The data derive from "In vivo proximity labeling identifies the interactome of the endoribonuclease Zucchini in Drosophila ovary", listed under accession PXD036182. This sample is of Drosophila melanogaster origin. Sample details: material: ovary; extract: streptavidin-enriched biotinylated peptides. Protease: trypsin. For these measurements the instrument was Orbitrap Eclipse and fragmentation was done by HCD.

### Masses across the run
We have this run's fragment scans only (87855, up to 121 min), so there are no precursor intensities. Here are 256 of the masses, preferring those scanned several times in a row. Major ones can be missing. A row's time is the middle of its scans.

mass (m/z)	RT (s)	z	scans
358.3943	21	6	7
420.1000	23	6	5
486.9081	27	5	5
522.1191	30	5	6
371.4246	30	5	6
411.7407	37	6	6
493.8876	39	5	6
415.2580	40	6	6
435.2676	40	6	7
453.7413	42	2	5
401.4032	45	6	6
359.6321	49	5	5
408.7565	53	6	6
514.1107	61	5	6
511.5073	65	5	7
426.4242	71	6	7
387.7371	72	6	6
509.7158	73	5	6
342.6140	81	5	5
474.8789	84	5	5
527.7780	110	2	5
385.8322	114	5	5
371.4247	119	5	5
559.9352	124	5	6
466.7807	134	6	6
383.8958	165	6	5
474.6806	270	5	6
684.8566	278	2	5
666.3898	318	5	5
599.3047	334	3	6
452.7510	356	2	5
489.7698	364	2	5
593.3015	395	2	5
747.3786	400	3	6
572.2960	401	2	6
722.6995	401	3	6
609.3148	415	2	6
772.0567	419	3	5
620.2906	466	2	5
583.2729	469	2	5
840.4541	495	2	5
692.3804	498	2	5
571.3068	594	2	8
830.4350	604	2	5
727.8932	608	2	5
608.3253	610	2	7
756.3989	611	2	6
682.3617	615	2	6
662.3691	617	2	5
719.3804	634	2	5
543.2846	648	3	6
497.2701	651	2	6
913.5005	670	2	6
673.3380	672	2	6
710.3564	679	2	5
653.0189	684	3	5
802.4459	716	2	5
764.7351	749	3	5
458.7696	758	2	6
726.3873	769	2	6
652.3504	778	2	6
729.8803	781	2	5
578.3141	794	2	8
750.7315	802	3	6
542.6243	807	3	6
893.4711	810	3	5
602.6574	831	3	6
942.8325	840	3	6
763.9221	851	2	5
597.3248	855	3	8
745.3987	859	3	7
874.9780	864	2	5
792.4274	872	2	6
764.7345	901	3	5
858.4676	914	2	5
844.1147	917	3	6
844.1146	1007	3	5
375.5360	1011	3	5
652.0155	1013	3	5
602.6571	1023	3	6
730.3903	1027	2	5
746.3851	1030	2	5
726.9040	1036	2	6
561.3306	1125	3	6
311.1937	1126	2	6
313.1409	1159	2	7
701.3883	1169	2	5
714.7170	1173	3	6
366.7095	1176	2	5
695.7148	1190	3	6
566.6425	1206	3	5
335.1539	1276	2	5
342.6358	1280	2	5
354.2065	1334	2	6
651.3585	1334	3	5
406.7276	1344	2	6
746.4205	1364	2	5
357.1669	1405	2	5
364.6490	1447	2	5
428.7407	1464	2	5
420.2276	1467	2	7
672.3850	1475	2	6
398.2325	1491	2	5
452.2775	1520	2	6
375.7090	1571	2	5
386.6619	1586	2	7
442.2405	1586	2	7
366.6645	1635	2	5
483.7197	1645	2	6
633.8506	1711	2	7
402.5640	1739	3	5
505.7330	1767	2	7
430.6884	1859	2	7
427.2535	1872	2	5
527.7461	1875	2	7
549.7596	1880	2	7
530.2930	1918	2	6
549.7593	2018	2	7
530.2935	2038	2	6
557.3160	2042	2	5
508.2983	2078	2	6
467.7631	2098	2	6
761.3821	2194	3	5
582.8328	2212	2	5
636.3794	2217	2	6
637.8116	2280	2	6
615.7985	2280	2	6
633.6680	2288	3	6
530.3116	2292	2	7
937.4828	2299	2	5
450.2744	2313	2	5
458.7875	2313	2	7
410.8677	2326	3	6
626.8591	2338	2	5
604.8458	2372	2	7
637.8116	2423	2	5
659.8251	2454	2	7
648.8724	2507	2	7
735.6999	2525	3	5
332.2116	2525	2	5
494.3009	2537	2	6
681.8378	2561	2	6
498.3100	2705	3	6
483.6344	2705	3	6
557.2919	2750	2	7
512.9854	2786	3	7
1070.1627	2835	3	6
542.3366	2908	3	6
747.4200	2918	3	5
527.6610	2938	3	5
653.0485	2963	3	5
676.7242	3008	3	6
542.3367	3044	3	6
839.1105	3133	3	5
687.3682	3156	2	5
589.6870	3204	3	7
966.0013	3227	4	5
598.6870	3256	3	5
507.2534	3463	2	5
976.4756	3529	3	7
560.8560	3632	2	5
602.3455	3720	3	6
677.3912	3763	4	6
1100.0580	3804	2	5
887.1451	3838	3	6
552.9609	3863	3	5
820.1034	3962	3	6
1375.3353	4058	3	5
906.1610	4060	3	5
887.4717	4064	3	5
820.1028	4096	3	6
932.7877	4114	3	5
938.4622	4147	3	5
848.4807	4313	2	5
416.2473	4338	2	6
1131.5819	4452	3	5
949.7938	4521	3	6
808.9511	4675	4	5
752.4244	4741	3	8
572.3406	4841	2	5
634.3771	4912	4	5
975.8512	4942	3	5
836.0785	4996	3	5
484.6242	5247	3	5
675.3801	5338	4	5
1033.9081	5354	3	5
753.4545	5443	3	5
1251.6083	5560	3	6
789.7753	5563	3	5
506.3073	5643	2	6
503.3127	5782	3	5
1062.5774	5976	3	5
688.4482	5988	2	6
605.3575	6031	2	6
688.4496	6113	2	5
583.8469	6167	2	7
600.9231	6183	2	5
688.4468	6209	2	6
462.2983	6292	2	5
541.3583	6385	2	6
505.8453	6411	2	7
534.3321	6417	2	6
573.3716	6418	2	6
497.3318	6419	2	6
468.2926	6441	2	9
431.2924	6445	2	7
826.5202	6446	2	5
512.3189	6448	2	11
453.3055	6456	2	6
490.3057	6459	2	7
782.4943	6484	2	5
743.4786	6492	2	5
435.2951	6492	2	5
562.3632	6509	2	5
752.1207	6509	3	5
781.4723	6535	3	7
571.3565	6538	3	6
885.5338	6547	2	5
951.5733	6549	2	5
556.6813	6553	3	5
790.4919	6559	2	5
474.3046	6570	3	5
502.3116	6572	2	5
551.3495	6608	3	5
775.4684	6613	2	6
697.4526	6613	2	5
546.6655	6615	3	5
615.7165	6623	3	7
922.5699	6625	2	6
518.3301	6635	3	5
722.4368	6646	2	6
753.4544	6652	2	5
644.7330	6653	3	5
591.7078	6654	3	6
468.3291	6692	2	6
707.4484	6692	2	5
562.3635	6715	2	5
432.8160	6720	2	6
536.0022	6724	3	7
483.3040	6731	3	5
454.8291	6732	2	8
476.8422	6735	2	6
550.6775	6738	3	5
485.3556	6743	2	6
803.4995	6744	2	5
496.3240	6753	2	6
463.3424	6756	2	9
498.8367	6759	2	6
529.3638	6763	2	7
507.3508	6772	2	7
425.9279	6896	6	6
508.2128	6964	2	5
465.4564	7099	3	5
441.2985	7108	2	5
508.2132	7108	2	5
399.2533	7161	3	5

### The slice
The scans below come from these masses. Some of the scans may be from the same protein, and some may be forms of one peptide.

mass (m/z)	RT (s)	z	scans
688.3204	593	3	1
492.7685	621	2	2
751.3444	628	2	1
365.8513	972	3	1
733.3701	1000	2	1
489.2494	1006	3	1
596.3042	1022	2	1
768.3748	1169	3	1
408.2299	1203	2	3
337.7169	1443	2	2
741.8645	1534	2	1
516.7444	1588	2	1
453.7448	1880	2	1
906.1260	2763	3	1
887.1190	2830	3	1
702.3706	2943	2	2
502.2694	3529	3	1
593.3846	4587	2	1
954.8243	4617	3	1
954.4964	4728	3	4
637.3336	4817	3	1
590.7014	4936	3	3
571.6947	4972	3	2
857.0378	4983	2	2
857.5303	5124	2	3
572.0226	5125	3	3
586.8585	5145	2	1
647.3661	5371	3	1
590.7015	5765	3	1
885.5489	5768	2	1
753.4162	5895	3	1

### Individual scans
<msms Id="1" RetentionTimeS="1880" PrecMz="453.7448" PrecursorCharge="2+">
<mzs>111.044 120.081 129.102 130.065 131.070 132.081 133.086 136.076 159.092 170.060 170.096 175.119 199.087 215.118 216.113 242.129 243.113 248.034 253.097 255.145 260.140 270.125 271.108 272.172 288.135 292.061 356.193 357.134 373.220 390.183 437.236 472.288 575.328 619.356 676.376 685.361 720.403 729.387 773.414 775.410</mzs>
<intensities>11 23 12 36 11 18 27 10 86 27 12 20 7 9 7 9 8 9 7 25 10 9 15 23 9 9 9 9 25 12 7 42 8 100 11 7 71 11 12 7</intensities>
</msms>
Potential peptides:
* WTFVTPR 99%
From: Protein mini spindles (msps, Q9VEZ3)
Annotation:
F immonium: 120.081
W immonium: 159.092
y1: 175.119
y2-NH3: 255.145
a2: 260.140
b2-H2O: 270.125
y2: 272.172
b2: 288.135
y3-NH3: 356.193
y3: 373.220
y4: 472.288
y5: 619.356
y6: 720.403

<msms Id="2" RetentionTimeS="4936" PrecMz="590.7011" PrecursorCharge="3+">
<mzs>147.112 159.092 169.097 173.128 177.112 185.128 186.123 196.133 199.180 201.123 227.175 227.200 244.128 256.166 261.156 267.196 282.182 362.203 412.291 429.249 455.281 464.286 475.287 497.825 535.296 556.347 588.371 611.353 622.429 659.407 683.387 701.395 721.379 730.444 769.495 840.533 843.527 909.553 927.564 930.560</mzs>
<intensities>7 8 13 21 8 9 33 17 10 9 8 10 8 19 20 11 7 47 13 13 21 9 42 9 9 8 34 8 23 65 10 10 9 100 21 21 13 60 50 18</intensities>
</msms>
Potential peptides:
* ILK[+57.0215]PLFASIAALITNK 70%
* [+57.0215]-ILKPLFASIAALITNK 20%
From: Importin-9 (Ipo9, Q9VGP4)
Annotation (best match):
y1: 147.112
int. SI-CO: 173.128
int. IA: 185.128
a2: 199.180
int. SI: 201.123
b2: 227.175
y2-NH3: 244.128
int. IAA: 256.166
y2: 261.156
y3: 362.203
b3: 412.291
int. PLFA: 429.249
b8-H2O 2+: 455.281
b8 2+: 464.286
y4: 475.287
b10 2+: 556.347
y5: 588.371
b5: 622.429
y6: 659.407
y7: 730.444
b6: 769.495
b7: 840.533
y8: 843.527
b8-H2O: 909.553
b8: 927.564
y9: 930.560

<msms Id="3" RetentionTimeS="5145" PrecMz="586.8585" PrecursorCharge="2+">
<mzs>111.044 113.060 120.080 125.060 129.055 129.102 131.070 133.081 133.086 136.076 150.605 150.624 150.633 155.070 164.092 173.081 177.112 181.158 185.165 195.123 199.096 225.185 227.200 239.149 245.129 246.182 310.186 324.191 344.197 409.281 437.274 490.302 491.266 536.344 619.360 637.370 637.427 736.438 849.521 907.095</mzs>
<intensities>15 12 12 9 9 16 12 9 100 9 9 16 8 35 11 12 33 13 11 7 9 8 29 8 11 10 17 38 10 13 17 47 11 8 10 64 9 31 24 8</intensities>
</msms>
Potential peptides:
* [-17.0265]-QVILVFPFVK 99%
From: Protein mini spindles (msps, Q9VEZ3)
Annotation:
F immonium: 120.080
y1-H2O: 129.102
y2: 246.182
b3: 324.191
int. VFP: 344.197
a4: 409.281
b4: 437.274
y4: 490.302
int. VFPF: 491.266
b5: 536.344
y5: 637.370
y6: 736.438
y7: 849.521

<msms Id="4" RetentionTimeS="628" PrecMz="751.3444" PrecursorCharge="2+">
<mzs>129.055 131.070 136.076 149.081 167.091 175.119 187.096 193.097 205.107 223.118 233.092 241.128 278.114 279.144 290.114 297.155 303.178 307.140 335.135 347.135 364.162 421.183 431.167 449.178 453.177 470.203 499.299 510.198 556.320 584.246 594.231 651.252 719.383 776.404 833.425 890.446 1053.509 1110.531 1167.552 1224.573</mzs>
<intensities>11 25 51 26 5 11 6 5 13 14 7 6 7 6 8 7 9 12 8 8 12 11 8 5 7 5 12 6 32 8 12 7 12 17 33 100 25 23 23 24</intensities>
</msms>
Potential peptides:
* GGYGGGYGGGYGPVQR 99%
From: Chorion protein S15 (Cp15, P07185)
Annotation:
Y immonium: 136.076
y1: 175.119
b3: 278.114
y2: 303.178
a4: 307.140
b4: 335.135
a6: 421.183
b6-H2O: 431.167
b6: 449.178
y4: 499.299
y5: 556.320
b7-H2O: 594.231
b8-H2O: 651.252
y6: 719.383
y7: 776.404
y8: 833.425
y9: 890.446
y10: 1053.509
y11: 1110.531
y12: 1167.552
y13: 1224.573

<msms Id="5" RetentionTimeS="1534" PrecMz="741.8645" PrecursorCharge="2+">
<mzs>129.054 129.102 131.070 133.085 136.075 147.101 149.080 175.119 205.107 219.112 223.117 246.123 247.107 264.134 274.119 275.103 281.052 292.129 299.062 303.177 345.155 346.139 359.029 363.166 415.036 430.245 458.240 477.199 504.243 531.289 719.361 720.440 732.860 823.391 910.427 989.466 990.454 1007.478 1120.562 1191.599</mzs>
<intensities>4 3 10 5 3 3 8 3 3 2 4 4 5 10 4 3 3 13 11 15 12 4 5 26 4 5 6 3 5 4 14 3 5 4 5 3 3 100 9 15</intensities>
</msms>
Potential peptides:
* QYAIPSYELDGAR 99%
From: Chorion protein S15 (Cp15, P07185)
Annotation:
Y immonium: 136.075
y1: 175.119
a2: 264.134
b2-H2O: 274.119
b2-NH3: 275.103
b2: 292.129
y3: 303.177
b3-H2O: 345.155
b3-NH3: 346.139
b3: 363.166
b4-H2O: 458.240
int. PSYE: 477.199
y9 2+: 504.243
y5: 531.289
prec-H2O 2+: 732.860
b7: 823.391
y8: 910.427
y9-H2O: 989.466
y9-NH3: 990.454
y9: 1007.478
y10: 1120.562
y11: 1191.599

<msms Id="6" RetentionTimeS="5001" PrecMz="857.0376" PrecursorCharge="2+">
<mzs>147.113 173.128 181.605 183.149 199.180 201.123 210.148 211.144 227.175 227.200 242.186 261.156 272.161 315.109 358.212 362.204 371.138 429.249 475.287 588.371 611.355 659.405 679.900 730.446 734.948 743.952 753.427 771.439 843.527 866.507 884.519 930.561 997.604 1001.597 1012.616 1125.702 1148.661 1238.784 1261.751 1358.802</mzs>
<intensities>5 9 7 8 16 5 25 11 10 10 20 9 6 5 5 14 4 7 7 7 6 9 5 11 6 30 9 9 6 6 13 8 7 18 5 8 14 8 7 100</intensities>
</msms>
Potential peptides:
* ILKPLFASIAALITNK 99%
From: Importin-9 (Ipo9, Q9VGP4)
Annotation:
y1: 147.113
int. SI-CO: 173.128
int. PL-CO: 183.149
a2: 199.180
int. SI: 201.123
int. PL: 211.144
b2: 227.175
int. LK: 242.186
y2: 261.156
int. ASI: 272.161
int. PLF: 358.212
y3: 362.204
int. PLFA: 429.249
y4: 475.287
y5: 588.371
y6: 659.405
y13 2+: 679.900
y7: 730.446
y14-H2O 2+: 734.948
y14 2+: 743.952
y8: 843.527
y9: 930.561
y10: 1001.597
b11: 1125.702
y11: 1148.661
b12: 1238.784
y12: 1261.751
y13: 1358.802

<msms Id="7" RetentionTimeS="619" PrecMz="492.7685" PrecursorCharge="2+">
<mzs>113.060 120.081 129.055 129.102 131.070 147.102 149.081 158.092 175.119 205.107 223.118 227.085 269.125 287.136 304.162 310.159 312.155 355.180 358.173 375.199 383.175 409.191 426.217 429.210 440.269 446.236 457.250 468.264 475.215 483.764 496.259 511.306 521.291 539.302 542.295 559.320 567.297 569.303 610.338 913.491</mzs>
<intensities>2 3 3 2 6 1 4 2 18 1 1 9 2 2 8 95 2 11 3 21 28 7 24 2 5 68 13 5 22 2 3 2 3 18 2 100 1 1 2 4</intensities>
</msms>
Potential peptides:
* K[+226.0776]AIAAER 90%
From: Protein penguin (peng, O61345)
Annotation:
y1-NH3: 158.092
y1: 175.119
y2-NH3: 287.136
y2: 304.162
y3-NH3: 358.173
y3: 375.199
b2-NH3: 409.191
b2: 426.217
y4-NH3: 429.210
y4: 446.236
prec-H2O 2+: 483.764
a3: 511.306
b3-H2O: 521.291
b3: 539.302
y5-NH3: 542.295
y5: 559.320
b4: 610.338

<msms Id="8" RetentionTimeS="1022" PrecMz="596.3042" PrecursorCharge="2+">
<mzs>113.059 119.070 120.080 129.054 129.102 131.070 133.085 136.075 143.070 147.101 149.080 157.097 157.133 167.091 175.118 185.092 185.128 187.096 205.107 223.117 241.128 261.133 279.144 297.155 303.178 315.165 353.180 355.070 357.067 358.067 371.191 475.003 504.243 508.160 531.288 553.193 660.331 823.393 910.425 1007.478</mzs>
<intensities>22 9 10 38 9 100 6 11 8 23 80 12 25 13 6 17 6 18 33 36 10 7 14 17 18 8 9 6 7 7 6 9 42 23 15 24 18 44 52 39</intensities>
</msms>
Relative to scan 5, the neutral mass is about 291.12 Da lighter. Recurring here: that scan's y1, y3, y5, y8, y9 and y9 2+.
Potential peptides:
* AIPSYELDGAR 99%
From: Chorion protein S15 (Cp15, P07185)
Annotation:
Y immonium: 136.075
a2: 157.133
y1: 175.118
b2: 185.128
y3: 303.178
y9 2+: 504.243
y5: 531.288
y6: 660.331
y7: 823.393
y8: 910.425
y9: 1007.478

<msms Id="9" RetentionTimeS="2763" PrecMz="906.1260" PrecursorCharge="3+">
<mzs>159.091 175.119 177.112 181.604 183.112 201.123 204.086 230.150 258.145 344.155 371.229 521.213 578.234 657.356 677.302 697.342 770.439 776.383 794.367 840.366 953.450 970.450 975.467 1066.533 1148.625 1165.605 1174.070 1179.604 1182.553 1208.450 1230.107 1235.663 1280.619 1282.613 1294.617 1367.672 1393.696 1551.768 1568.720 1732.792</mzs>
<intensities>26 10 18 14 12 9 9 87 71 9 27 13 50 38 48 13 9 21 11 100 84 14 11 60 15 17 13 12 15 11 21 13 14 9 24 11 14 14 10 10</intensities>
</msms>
Potential peptides:
* [+57.0215]-TVISQALSKYSNSDVIIYVGC[+57.0215]GER 65%
* something unlisted 35%
From: V-type proton ATPase catalytic subunit A isoform 2 (Vha68-2, Q27331) (or a close relative), if the peptide is right
Annotation:
y1: 175.119
int. IS-H2O: 183.112
int. IS: 201.123
a2: 230.150
b2: 258.145
y3-NH3: 344.155
b3: 371.229
y4: 521.213
y5: 578.234
b6: 657.356
y6: 677.302
b7: 770.439
b14 2+: 776.383
y7: 840.366
y8: 953.450
y9: 1066.533
b10: 1148.625
y10: 1165.605
y22 2+: 1230.107
b11: 1235.663
y11: 1280.619
y12: 1367.672
b14: 1551.768
y14: 1568.720

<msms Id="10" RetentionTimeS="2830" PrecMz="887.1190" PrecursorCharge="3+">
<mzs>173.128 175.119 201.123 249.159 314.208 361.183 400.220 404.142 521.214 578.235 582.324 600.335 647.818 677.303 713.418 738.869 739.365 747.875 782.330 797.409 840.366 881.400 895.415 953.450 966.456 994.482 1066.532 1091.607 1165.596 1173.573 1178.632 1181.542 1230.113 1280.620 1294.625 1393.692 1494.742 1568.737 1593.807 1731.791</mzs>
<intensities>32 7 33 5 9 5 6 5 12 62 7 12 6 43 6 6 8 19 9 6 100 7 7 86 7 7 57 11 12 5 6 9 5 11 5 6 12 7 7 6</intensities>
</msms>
Potential peptides:
* TVISQALSKYSNSDVIIYVGC[+57.0215]GER 99%
From: V-type proton ATPase catalytic subunit A isoform 2 (Vha68-2, Q27331) (or a close relative)
Annotation:
a2: 173.128
y1: 175.119
b2: 201.123
b3: 314.208
y3: 361.183
int. ISQA: 400.220
int. SNSD: 404.142
y4: 521.214
y5: 578.235
b6-H2O: 582.324
b6: 600.335
y6: 677.303
b7: 713.418
b14-H2O 2+: 738.869
b14-NH3 2+: 739.365
b14 2+: 747.875
b15 2+: 797.409
y7: 840.366
y8: 953.450
y9: 1066.532
b10: 1091.607
y10: 1165.596
y21 2+: 1173.573
b11: 1178.632
y22 2+: 1230.113
y11: 1280.620
b14: 1494.742
y14: 1568.737
b15: 1593.807
y15: 1731.791

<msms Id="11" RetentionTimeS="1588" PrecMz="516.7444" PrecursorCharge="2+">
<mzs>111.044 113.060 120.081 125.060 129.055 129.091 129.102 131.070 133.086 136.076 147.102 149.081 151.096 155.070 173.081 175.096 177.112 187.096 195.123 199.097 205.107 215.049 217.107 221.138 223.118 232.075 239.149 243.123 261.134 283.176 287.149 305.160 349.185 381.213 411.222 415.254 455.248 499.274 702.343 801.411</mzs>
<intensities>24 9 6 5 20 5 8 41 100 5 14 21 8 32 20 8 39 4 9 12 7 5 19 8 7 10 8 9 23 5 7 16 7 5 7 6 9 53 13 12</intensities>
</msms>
Potential peptides:
* AC[+57.0215]VSSFFSK 90%
From: Hsp90 co-chaperone Cdc37 (Cdc37, Q24276)
Annotation:
F immonium: 120.081
y1-H2O: 129.102
b2: 232.075
y3: 381.213
y6: 702.343
y7: 801.411

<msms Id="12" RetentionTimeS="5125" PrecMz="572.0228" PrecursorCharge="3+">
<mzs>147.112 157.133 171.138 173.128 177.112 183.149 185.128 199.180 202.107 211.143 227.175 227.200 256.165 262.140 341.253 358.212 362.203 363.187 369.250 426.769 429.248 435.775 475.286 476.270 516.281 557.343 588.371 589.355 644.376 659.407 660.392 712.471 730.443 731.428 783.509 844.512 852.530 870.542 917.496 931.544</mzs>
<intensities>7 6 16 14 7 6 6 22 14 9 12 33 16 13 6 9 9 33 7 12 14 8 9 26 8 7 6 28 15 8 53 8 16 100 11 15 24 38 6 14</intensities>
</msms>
Compared with scan 6, this peptide measures about 0.99 Da heavier. The peaks in common include scan 6's b2 and y1. Moved by the same mass: scan 6's y2 to 262.140, y3 to 363.187, y4 to 476.270, y5 to 589.355, y6 to 660.392.
Potential peptides:
* ILKPLFASIAALITN[+0.9840]K 99%
From: Importin-9 (Ipo9, Q9VGP4)
Annotation:
y1: 147.112
int. IA-CO: 157.133
int. PL-CO: 183.149
int. IA: 185.128
a2: 199.180
int. PL: 211.143
b2: 227.175
int. IAA: 256.165
y2: 262.140
int. PLF: 358.212
y3: 363.187
int. IAAL: 369.250
b8-H2O 2+: 426.769
int. PLFA: 429.248
b8 2+: 435.775
y4: 476.270
int. PLFAS: 516.281
y5: 589.355
y6: 660.392
b6: 712.471
y7: 731.428
b7: 783.509
y8: 844.512
b8-H2O: 852.530
b8: 870.542
y9: 931.544

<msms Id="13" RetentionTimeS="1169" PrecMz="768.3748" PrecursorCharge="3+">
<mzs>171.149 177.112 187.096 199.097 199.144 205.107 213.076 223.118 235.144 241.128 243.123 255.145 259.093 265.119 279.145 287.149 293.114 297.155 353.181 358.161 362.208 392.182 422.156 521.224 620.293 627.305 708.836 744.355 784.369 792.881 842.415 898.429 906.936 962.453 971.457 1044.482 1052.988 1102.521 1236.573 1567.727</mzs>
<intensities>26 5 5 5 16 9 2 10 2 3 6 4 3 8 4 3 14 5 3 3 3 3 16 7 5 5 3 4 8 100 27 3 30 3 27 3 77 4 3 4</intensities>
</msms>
Potential peptides:
* VVYEEVPAYGPSRGYNSYPR 90%
From: Chorion protein S15 (Cp15, P07185)
Annotation:
a2: 171.149
b2: 199.144
y2-NH3: 255.145
int. EE: 259.093
int. YE-CO: 265.119
int. YE: 293.114
int. EEV: 358.161
b3: 362.208
int. VYE: 392.182
int. YEE: 422.156
int. VYEE: 521.224
b5: 620.293
y11 2+: 627.305
y12 2+: 708.836
y13 2+: 744.355
y14-NH3 2+: 784.369
y14 2+: 792.881
y15 2+: 842.415
y16-NH3 2+: 898.429
y16 2+: 906.936
y17-H2O 2+: 962.453
y17 2+: 971.457
y18-NH3 2+: 1044.482
y18 2+: 1052.988
y19 2+: 1102.521
y11-NH3: 1236.573
y14-NH3: 1567.727

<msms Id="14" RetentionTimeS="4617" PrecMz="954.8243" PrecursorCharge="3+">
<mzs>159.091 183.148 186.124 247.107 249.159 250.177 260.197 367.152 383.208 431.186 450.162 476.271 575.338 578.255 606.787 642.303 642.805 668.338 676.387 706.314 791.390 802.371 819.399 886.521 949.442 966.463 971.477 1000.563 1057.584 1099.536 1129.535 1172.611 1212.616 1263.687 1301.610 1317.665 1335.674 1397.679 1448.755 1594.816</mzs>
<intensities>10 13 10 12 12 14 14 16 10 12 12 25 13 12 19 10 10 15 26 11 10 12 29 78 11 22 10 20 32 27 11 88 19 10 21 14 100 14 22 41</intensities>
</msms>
Potential peptides:
* STNQFQIFYTALLYN[+0.9840]GNPITVTDLK 99%
From: V-type proton ATPase subunit S1 (VhaAC45, Q7JR49)
Annotation:
y2: 260.197
b4: 431.186
int. YN[+0.9840]GN: 450.162
y4: 476.271
y5: 575.338
b5: 578.255
y12 2+: 668.338
y6: 676.387
b6: 706.314
b7-NH3: 802.371
b7: 819.399
y8: 886.521
b8-NH3: 949.442
b8: 966.463
y9: 1000.563
y10: 1057.584
b9: 1129.535
y11: 1172.611
b11: 1301.610
y12-H2O: 1317.665
y12: 1335.674
b12-NH3: 1397.679
y13: 1448.755

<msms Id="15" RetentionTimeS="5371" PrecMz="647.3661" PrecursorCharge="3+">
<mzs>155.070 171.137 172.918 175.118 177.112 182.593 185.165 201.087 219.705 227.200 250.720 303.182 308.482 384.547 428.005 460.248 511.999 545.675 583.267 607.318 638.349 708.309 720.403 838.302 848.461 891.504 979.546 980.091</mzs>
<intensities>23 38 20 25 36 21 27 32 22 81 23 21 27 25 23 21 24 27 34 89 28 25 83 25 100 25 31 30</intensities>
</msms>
Potential peptides:
* VIQDLPEIAIQIFVEGR 90%
From: Obelus (obe, Q9VF56)
Annotation:
y1: 175.118
a2: 185.165
y4: 460.248
y5: 607.318
y6: 720.403
y7: 848.461
b9: 979.546

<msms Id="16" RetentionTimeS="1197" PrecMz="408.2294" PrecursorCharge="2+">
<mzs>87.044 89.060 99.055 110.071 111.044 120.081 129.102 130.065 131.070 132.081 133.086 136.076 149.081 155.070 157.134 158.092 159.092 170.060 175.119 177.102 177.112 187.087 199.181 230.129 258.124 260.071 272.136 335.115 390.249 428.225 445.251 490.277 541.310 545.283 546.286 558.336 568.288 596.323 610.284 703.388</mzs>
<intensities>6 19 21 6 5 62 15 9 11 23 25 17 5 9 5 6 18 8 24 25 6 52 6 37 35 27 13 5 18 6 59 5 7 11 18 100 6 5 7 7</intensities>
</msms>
Potential peptides:
* AWLGVNR 98%
From: Protein penguin (peng, O61345)
Annotation:
y1-NH3: 158.092
W immonium: 159.092
y1: 175.119
a2: 230.129
b2: 258.124
y2-NH3: 272.136
b4: 428.225
y4: 445.251
y5-NH3: 541.310
y5: 558.336

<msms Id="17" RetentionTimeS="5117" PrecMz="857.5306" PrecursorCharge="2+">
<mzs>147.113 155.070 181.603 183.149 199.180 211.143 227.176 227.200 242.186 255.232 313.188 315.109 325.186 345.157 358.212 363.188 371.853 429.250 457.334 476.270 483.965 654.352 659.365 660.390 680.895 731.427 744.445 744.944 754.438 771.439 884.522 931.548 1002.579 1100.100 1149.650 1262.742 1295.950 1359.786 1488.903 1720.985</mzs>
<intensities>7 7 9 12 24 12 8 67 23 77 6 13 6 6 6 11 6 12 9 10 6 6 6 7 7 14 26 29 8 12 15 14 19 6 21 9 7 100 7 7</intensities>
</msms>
The same neutral mass as scan 12, at another charge and at about the same time. Recurring here: that scan's b2, y1, y3, y4, y6, y7 and y9.
Potential peptides:
* ILKPLFASIAALITN[+0.9840]K 98%
From: Importin-9 (Ipo9, Q9VGP4)
Annotation:
y1: 147.113
int. PL-CO: 183.149
a2: 199.180
int. PL: 211.143
b2: 227.176
int. LK: 242.186
int. PLF: 358.212
y3: 363.188
int. PLFA: 429.250
y4: 476.270
y6: 660.390
y7: 731.427
y14 2+: 744.445
y14 2+ isotope: 744.944
y9: 931.548
y10: 1002.579
y11: 1149.650
y12: 1262.742
y13: 1359.786

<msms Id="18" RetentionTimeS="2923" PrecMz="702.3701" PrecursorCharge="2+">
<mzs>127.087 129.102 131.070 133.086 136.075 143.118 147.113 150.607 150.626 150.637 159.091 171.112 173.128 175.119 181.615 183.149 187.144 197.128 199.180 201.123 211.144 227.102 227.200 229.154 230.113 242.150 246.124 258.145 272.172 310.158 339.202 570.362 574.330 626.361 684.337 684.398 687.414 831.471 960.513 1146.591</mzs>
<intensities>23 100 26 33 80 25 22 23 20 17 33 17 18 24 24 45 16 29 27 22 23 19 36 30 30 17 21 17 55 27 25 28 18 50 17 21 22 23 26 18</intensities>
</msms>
Potential peptides:
* VASWEFNPLNVK 99%
From: V-type proton ATPase catalytic subunit A isoform 2 (Vha68-2, Q27331)
Annotation:
y1-H2O: 129.102
a2: 143.118
y1: 147.113
W immonium: 159.091
b2: 171.112
y2-NH3: 229.154
b3: 258.145
y5: 570.362
y6: 684.398
y7: 831.471
y8: 960.513
y9: 1146.591

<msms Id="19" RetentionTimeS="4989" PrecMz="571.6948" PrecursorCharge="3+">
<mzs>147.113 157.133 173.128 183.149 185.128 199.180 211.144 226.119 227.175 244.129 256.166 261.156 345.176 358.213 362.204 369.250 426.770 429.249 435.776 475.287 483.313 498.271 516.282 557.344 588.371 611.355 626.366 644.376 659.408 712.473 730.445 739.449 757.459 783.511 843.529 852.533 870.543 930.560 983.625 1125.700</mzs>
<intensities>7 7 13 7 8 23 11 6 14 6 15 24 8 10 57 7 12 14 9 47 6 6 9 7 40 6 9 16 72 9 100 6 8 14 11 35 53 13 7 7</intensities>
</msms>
Same neutral mass as scan 6, in a different charge state and at about the same time. The peaks in common include that scan's y2, y3, y4, y5, y6, y7, y8 and y9.
Potential peptides:
* ILKPLFASIAALITNK 99%
From: Importin-9 (Ipo9, Q9VGP4)
Annotation:
y1: 147.113
int. IA-CO: 157.133
int. PL-CO: 183.149
int. IA: 185.128
a2: 199.180
int. PL: 211.144
b2: 227.175
y2-NH3: 244.129
int. IAA: 256.166
y2: 261.156
y3-NH3: 345.176
int. PLF: 358.213
y3: 362.204
int. IAAL: 369.250
b8-H2O 2+: 426.770
int. PLFA: 429.249
b8 2+: 435.776
y4: 475.287
b9-H2O 2+: 483.313
int. PLFAS: 516.282
y5: 588.371
y6: 659.408
b6: 712.473
y7: 730.445
b7: 783.511
y8: 843.529
b8-H2O: 852.533
b8: 870.543
y9: 930.560
b9: 983.625
b11: 1125.700

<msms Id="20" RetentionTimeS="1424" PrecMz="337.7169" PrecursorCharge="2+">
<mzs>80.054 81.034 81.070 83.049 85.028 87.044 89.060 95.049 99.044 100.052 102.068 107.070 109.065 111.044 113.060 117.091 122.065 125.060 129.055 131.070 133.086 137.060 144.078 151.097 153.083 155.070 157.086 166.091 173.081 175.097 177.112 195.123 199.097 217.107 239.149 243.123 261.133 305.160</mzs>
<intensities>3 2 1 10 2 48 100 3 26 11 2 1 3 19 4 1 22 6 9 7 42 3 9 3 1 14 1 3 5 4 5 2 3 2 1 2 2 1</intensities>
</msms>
Potential peptides: unknown

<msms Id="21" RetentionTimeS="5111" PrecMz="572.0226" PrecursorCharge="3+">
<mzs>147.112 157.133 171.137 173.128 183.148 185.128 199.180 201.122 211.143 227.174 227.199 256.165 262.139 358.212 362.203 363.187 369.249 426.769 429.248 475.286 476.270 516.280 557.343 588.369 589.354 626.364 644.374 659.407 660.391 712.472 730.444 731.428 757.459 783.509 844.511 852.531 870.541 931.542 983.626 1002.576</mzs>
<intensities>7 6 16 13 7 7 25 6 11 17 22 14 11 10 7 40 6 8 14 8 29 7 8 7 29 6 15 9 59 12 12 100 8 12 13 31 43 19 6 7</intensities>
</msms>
The same precursor as scan 12 and at about the same time. Shared peaks include that scan's y2, y3, y4, y5, y6, y7, y8 and y9.
Potential peptides:
* ILKPLFASIAALITN[+0.9840]K 99%
From: Importin-9 (Ipo9, Q9VGP4)
Annotation:
y1: 147.112
int. IA-CO: 157.133
int. SI-CO: 173.128
int. PL-CO: 183.148
int. IA: 185.128
a2: 199.180
int. SI: 201.122
int. PL: 211.143
b2: 227.174
int. IAA: 256.165
y2: 262.139
int. PLF: 358.212
y3: 363.187
int. IAAL: 369.249
b8-H2O 2+: 426.769
int. PLFA: 429.248
y4: 476.270
int. PLFAS: 516.280
y5: 589.354
y6: 660.391
b6: 712.472
y7: 731.428
b7: 783.509
y8: 844.511
b8-H2O: 852.531
b8: 870.541
y9: 931.542
b9: 983.626
y10: 1002.576

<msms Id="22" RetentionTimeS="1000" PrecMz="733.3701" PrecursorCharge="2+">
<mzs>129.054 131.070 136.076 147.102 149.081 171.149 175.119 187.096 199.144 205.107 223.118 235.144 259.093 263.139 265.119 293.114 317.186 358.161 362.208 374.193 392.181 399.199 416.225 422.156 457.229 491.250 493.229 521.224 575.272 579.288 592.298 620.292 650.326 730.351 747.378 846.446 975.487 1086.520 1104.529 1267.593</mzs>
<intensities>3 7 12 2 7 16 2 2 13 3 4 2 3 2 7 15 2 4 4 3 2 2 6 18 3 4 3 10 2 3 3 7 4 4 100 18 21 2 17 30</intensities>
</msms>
Relative to scan 13, the neutral mass is about 837.38 Da lighter. Recurring here: scan 13's b2, b3 and b5. Shifted by that mass, divided by the ion's charge: that scan's y14 2+ to 374.193 (y7 2+ here).
Potential peptides:
* VVYEEVPAYGPSR 99%
From: Chorion protein S15 (Cp15, P07185)
Annotation:
Y immonium: 136.076
a2: 171.149
y1: 175.119
b2: 199.144
int. VY-CO: 235.144
int. EE: 259.093
int. VY: 263.139
int. YE-CO: 265.119
int. YE: 293.114
int. EEV: 358.161
b3: 362.208
y7 2+: 374.193
int. VYE: 392.181
y4-NH3: 399.199
y4: 416.225
int. YEE: 422.156
b4: 491.250
int. VYEE: 521.224
y5: 579.288
a5: 592.298
b5: 620.292
y6: 650.326
y7-NH3: 730.351
y7: 747.378
y8: 846.446
y9: 975.487
y10-H2O: 1086.520
y10: 1104.529
y11: 1267.593

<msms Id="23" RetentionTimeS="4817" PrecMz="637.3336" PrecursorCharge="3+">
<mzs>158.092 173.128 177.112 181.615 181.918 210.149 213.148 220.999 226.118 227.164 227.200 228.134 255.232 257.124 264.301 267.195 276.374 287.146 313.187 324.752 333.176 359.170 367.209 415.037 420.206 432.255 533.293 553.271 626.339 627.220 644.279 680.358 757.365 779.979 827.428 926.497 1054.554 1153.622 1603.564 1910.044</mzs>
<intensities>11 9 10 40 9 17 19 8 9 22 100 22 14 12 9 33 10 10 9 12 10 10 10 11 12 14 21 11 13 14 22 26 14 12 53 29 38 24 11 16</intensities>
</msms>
Potential peptides:
* NAALNC[+57.0215]IVQVFFLSGEK 99%
From: Protein mini spindles (msps, Q9VEZ3)
Annotation:
a2: 158.092
b3: 257.124
y3: 333.176
y4: 420.206
y5: 533.293
b6: 644.279
y6: 680.358
b7: 757.365
y7: 827.428
y8: 926.497
y9: 1054.554
y10: 1153.622

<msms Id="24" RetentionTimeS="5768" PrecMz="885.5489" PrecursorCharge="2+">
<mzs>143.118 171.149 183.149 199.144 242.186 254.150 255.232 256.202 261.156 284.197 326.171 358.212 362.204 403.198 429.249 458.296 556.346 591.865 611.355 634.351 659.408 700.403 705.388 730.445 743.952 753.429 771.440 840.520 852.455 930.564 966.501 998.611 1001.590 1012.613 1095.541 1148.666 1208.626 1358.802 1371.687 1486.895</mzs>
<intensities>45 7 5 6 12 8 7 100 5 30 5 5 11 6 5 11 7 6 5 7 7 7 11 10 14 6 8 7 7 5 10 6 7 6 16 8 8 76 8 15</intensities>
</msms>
Compared with scan 19, the neutral mass is about 57.02 Da heavier. The peaks in common include scan 19's y2, y3, y6, y7 and y9. Moved by the same mass: scan 19's b2 to 284.197.
Potential peptides:
* [+57.0215]-ILKPLFASIAALITNK 60%
* something unlisted 40%
From: Importin-9 (Ipo9, Q9VGP4), if the peptide is right
Annotation:
a1: 143.118
int. LK: 242.186
a2: 256.202
y2: 261.156
b2: 284.197
int. PLF: 358.212
y3: 362.204
int. PLFA: 429.249
b10 2+: 556.346
b11 2+: 591.865
y6: 659.408
y7: 730.445
y14 2+: 743.952
y9: 930.564
y10: 1001.590
y11: 1148.666
y13: 1358.802
y14: 1486.895

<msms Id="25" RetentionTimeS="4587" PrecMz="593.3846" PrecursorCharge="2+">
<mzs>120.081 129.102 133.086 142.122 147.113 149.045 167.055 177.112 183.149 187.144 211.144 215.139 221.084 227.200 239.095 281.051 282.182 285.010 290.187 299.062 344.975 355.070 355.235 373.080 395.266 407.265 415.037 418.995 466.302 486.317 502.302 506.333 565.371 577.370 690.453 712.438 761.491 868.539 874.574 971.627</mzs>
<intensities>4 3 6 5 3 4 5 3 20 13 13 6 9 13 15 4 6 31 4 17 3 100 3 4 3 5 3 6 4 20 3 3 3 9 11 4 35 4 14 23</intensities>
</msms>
Potential peptides:
* ITPLAIAVFLK 99%
From: Importin-9 (Ipo9, Q9VGP4)
Annotation:
F immonium: 120.081
y1-H2O: 129.102
y1: 147.113
a2: 187.144
b2: 215.139
int. PLA: 282.182
int. AIAV: 355.235
int. PLAI: 395.266
y3: 407.265
int. PLAIA: 466.302
y9 2+: 486.317
y4: 506.333
int. PLAIAV: 565.371
y5: 577.370
y6: 690.453
y7: 761.491
y8: 874.574
y9: 971.627

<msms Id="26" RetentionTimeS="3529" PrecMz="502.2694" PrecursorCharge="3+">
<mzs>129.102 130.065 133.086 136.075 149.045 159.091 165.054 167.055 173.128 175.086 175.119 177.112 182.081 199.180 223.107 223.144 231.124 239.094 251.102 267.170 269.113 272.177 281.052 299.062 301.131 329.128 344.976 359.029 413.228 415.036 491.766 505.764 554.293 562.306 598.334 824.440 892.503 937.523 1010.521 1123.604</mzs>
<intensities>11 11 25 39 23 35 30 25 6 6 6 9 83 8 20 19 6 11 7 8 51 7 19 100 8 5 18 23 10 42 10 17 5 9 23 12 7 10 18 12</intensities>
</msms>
Potential peptides:
* KHFPSINWLISY 99%
From: V-type proton ATPase catalytic subunit A isoform 2 (Vha68-2, Q27331) (or a close relative)
Annotation:
Y immonium: 136.075
W immonium: 159.091
y1: 182.081
y2-H2O: 251.102
y2: 269.113
b3: 413.228
b8 2+: 505.764
b9 2+: 562.306
b7: 824.440
b8: 1010.521
b9: 1123.604

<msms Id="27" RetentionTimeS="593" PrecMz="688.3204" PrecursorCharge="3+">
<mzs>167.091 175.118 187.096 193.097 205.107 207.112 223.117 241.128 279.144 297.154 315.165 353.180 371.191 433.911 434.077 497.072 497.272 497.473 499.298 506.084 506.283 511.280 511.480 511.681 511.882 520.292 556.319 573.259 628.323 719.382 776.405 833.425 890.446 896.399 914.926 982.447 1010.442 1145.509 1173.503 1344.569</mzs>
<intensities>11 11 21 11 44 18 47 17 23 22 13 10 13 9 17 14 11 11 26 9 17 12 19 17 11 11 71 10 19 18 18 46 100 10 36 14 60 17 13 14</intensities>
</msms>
Compared with scan 4, this peptide measures about 561.27 Da heavier. The peaks in common include scan 4's y1, y4, y5, y6, y7, y8 and y9. Moved by the same mass: scan 4's b4 to 896.399 (b9 here), b6 to 1010.442 (b11 here).
Potential peptides:
* AYGNRGGYGGGYGGGYGPVQR 99%
From: Chorion protein S15 (Cp15, P07185)
Annotation:
y1: 175.118
a2: 207.112
y4: 499.298
y5: 556.319
y6: 719.382
y7: 776.405
y8: 833.425
y9: 890.446
b9: 896.399
y19 2+: 914.926
a11: 982.447
b11: 1010.442
a12: 1145.509
b12: 1173.503
b15: 1344.569

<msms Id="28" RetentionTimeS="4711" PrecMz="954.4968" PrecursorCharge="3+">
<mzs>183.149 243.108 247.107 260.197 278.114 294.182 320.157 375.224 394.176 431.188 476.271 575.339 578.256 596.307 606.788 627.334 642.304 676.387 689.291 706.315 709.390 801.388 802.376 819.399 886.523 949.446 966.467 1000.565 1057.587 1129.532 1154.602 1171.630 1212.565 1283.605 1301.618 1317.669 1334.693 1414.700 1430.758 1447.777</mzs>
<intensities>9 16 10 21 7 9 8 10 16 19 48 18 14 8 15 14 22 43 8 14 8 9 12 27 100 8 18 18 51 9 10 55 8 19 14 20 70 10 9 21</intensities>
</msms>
Relative to scan 14, the neutral mass is about 0.98 Da lighter. The peaks in common include scan 14's b11, y2, y4, y5, y6, y8, y9 and y10. Shifted by that mass: scan 14's y11 to 1171.630, y12 to 1334.693, y13 to 1447.777.
Potential peptides:
* STNQFQIFYTALLYNGNPITVTDLK 99%
From: V-type proton ATPase subunit S1 (VhaAC45, Q7JR49)
Annotation:
int. NQ: 243.108
y2: 260.197
int. YN: 278.114
y3: 375.224
b4: 431.188
y4: 476.271
y5: 575.339
b5: 578.256
int. PITVTD: 627.334
y6: 676.387
b6-NH3: 689.291
b6: 706.315
b7-H2O: 801.388
b7-NH3: 802.376
b7: 819.399
y8: 886.523
b8-NH3: 949.446
b8: 966.467
y9: 1000.565
y10: 1057.587
b9: 1129.532
y11-NH3: 1154.602
y11: 1171.630
b10-H2O: 1212.565
b11-H2O: 1283.605
b11: 1301.618
y12-NH3: 1317.669
y12: 1334.693
b12: 1414.700
y13-NH3: 1430.758
y13: 1447.777

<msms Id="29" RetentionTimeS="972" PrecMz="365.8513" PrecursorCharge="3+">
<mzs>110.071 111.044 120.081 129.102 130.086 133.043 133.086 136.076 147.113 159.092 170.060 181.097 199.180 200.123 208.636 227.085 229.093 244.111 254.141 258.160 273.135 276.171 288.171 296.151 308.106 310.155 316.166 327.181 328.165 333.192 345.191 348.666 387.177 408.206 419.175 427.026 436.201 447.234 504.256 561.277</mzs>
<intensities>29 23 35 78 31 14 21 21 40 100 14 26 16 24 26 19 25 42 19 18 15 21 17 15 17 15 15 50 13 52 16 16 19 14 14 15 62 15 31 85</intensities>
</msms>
Potential peptides:
* KFC[+57.0215]VGGNWK 99%
From: Triosephosphate isomerase (Tpi, P29613)
Annotation:
F immonium: 120.081
y1-H2O: 129.102
y1-NH3: 130.086
C(cam) immonium: 133.043
y1: 147.113
W immonium: 159.092
int. GGN: 229.093
b2-H2O: 258.160
b2: 276.171
int. FC[+57.0215]: 308.106
y2-NH3: 316.166
y2: 333.192
a3: 408.206
b3-NH3: 419.175
b3: 436.201
y3: 447.234
y4: 504.256
y5: 561.277

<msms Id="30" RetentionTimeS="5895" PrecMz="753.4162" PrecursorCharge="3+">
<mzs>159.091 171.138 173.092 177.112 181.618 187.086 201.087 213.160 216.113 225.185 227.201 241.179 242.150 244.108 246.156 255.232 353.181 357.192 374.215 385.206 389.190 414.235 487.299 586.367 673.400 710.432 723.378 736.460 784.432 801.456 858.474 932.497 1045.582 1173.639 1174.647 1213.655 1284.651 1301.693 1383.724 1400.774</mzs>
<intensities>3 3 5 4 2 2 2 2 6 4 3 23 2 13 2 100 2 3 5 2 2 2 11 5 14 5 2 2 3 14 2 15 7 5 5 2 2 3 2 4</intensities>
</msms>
Potential peptides:
* GWLSTTLVVQQLMQSVIQAR 99%
From: Obelus (obe, Q9VF56)
Annotation:
W immonium: 159.091
int. LV: 213.160
a2: 216.113
int. QL: 242.150
b2: 244.108
y2: 246.156
b3: 357.192
y3: 374.215
y4: 487.299
y5: 586.367
y6: 673.400
y7-NH3: 784.432
y7: 801.456
b8: 858.474
y8: 932.497
y9: 1045.582
y10: 1173.639
y10 isotope: 1174.647
b11: 1213.655
y11: 1301.693
y12: 1400.774

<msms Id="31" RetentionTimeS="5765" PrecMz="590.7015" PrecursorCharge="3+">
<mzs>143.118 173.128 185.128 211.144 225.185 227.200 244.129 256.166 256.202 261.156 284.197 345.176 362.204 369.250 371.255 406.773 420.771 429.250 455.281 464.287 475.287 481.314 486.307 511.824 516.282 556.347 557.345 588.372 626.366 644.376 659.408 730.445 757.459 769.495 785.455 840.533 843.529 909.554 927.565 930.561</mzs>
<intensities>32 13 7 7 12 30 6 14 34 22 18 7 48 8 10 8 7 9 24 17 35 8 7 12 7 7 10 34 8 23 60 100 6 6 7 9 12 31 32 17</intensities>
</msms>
Against scan 19, this peptide measures about 57.02 Da heavier. The peaks in common include scan 19's y2, y3, y4, y5, y6, y7, y8 and y9. Moved by the same mass, divided by the ion's charge: scan 19's b2 to 284.197, b6 to 769.495, b7 to 840.533, b8 to 927.565, b8 2+ to 464.287.
Potential peptides:
* [+57.0215]-ILKPLFASIAALITNK 60%
* something unlisted 40%
From: Importin-9 (Ipo9, Q9VGP4), if the peptide is right
Annotation:
a1: 143.118
int. IA: 185.128
int. PL: 211.144
y2-NH3: 244.129
int. IAA: 256.166
a2: 256.202
y2: 261.156
b2: 284.197
y3-NH3: 345.176
y3: 362.204
int. IAAL: 369.250
b7 2+: 420.771
int. PLFA: 429.250
b8-H2O 2+: 455.281
b8 2+: 464.287
y4: 475.287
int. KPLF: 486.307
b9-H2O 2+: 511.824
int. PLFAS: 516.282
b10 2+: 556.347
y5: 588.372
y6: 659.408
y7: 730.445
b6: 769.495
b7: 840.533
y8: 843.529
b8-H2O: 909.554
b8: 927.565
y9: 930.561

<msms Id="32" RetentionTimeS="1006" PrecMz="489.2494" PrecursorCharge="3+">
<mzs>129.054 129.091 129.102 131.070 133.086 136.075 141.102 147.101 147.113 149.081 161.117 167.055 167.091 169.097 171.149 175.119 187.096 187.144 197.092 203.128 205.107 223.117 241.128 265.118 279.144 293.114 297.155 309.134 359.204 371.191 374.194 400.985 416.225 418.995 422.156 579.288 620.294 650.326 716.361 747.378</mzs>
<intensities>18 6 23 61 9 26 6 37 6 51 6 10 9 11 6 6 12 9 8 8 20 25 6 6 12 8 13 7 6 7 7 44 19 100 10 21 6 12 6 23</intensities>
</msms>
The same neutral mass as scan 22, in a different charge state and at about the same time. Recurring here: that scan's b5, y1, y4, y5, y6, y7 and y7 2+.
Potential peptides:
* VVYEEVPAYGPSR 99%
From: Chorion protein S15 (Cp15, P07185)
Annotation:
Y immonium: 136.075
a2: 171.149
y1: 175.119
y3: 359.204
y7 2+: 374.194
y4: 416.225
y5: 579.288
b5: 620.294
y6: 650.326
y7: 747.378

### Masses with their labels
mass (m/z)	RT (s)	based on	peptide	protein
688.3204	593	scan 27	AYGNRGGYGGGYGGGYGPVQR	Cp15
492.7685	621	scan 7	K[+226.0776]AIAAER	peng
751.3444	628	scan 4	GGYGGGYGGGYGPVQR	Cp15
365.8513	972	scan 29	KFC[+57.0215]VGGNWK	Tpi
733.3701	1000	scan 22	VVYEEVPAYGPSR	Cp15
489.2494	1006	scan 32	VVYEEVPAYGPSR	Cp15
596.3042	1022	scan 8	AIPSYELDGAR	Cp15
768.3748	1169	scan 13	VVYEEVPAYGPSRGYNSYPR	Cp15
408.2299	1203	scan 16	AWLGVNR	peng
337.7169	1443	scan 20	unknown	-
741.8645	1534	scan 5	QYAIPSYELDGAR	Cp15
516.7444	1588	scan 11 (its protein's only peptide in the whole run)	AC[+57.0215]VSSFFSK	Cdc37 (rests on one peptide)
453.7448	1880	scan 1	WTFVTPR	msps
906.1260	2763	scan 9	[+57.0215]-TVISQALSKYSNSDVIIYVGC[+57.0215]GER (uncertain)	Vha68-2 (or a close relative), if the peptide is right
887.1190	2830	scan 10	TVISQALSKYSNSDVIIYVGC[+57.0215]GER	Vha68-2 (or a close relative)
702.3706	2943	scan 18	VASWEFNPLNVK	Vha68-2
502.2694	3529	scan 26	KHFPSINWLISY	Vha68-2 (or a close relative)
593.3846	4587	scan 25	ITPLAIAVFLK	Ipo9
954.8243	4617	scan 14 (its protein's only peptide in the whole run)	STNQFQIFYTALLYN[+0.9840]GNPITVTDLK	VhaAC45 (rests on one peptide)
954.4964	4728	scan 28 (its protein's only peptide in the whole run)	STNQFQIFYTALLYNGNPITVTDLK	VhaAC45 (rests on one peptide)
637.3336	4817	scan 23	NAALNC[+57.0215]IVQVFFLSGEK	msps
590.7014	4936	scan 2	ILK[+57.0215]PLFASIAALITNK (site uncertain)	Ipo9
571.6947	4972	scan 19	ILKPLFASIAALITNK	Ipo9
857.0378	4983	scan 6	ILKPLFASIAALITNK	Ipo9
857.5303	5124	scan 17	ILKPLFASIAALITN[+0.9840]K	Ipo9
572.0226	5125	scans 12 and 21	ILKPLFASIAALITN[+0.9840]K	Ipo9
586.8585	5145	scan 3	[-17.0265]-QVILVFPFVK	msps
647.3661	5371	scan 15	VIQDLPEIAIQIFVEGR	obe
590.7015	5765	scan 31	[+57.0215]-ILKPLFASIAALITNK (uncertain)	Ipo9, if the peptide is right
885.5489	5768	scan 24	[+57.0215]-ILKPLFASIAALITNK (uncertain)	Ipo9, if the peptide is right
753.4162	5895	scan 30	GWLSTTLVVQQLMQSVIQAR	obe

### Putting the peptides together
- Scans 1, 3 and 23: 3 peptides of Protein mini spindles (msps, Q9VEZ3). These scans cover residues 1169-1175, 1302-1311 and 1368-1384 of its 2042 residues.
- Scans 2, 6, 12, 17, 19, 21 and 25: 2 peptides of Importin-9 (Ipo9, Q9VGP4). These scans cover residues 206-221 and 598-608 of its 1018 residues. Scans 24 and 31 may belong here too.
- Scans 4, 5, 8, 13, 22, 27 and 32: 6 peptides of Chorion protein S15 (Cp15, P07185). These scans cover residues 21-61 and 90-102 of its 115 residues.
- Scans 7 and 16: 2 peptides of Protein penguin (peng, O61345). These scans cover residues 679-685 and 706-712 of its 737 residues.
- Scans 10, 18 and 26: 3 peptides of V-type proton ATPase catalytic subunit A isoform 2 (Vha68-2, Q27331). These scans cover residues 128-139, 254-277 and 440-451 of its 614 residues. 2 of the peptides could also come from a close relative. Scan 9 may belong here too.
- Scans 15 and 30: 2 peptides of Obelus (obe, Q9VF56). These scans cover residues 1944-1963 and 2030-2046 of its 2183 residues.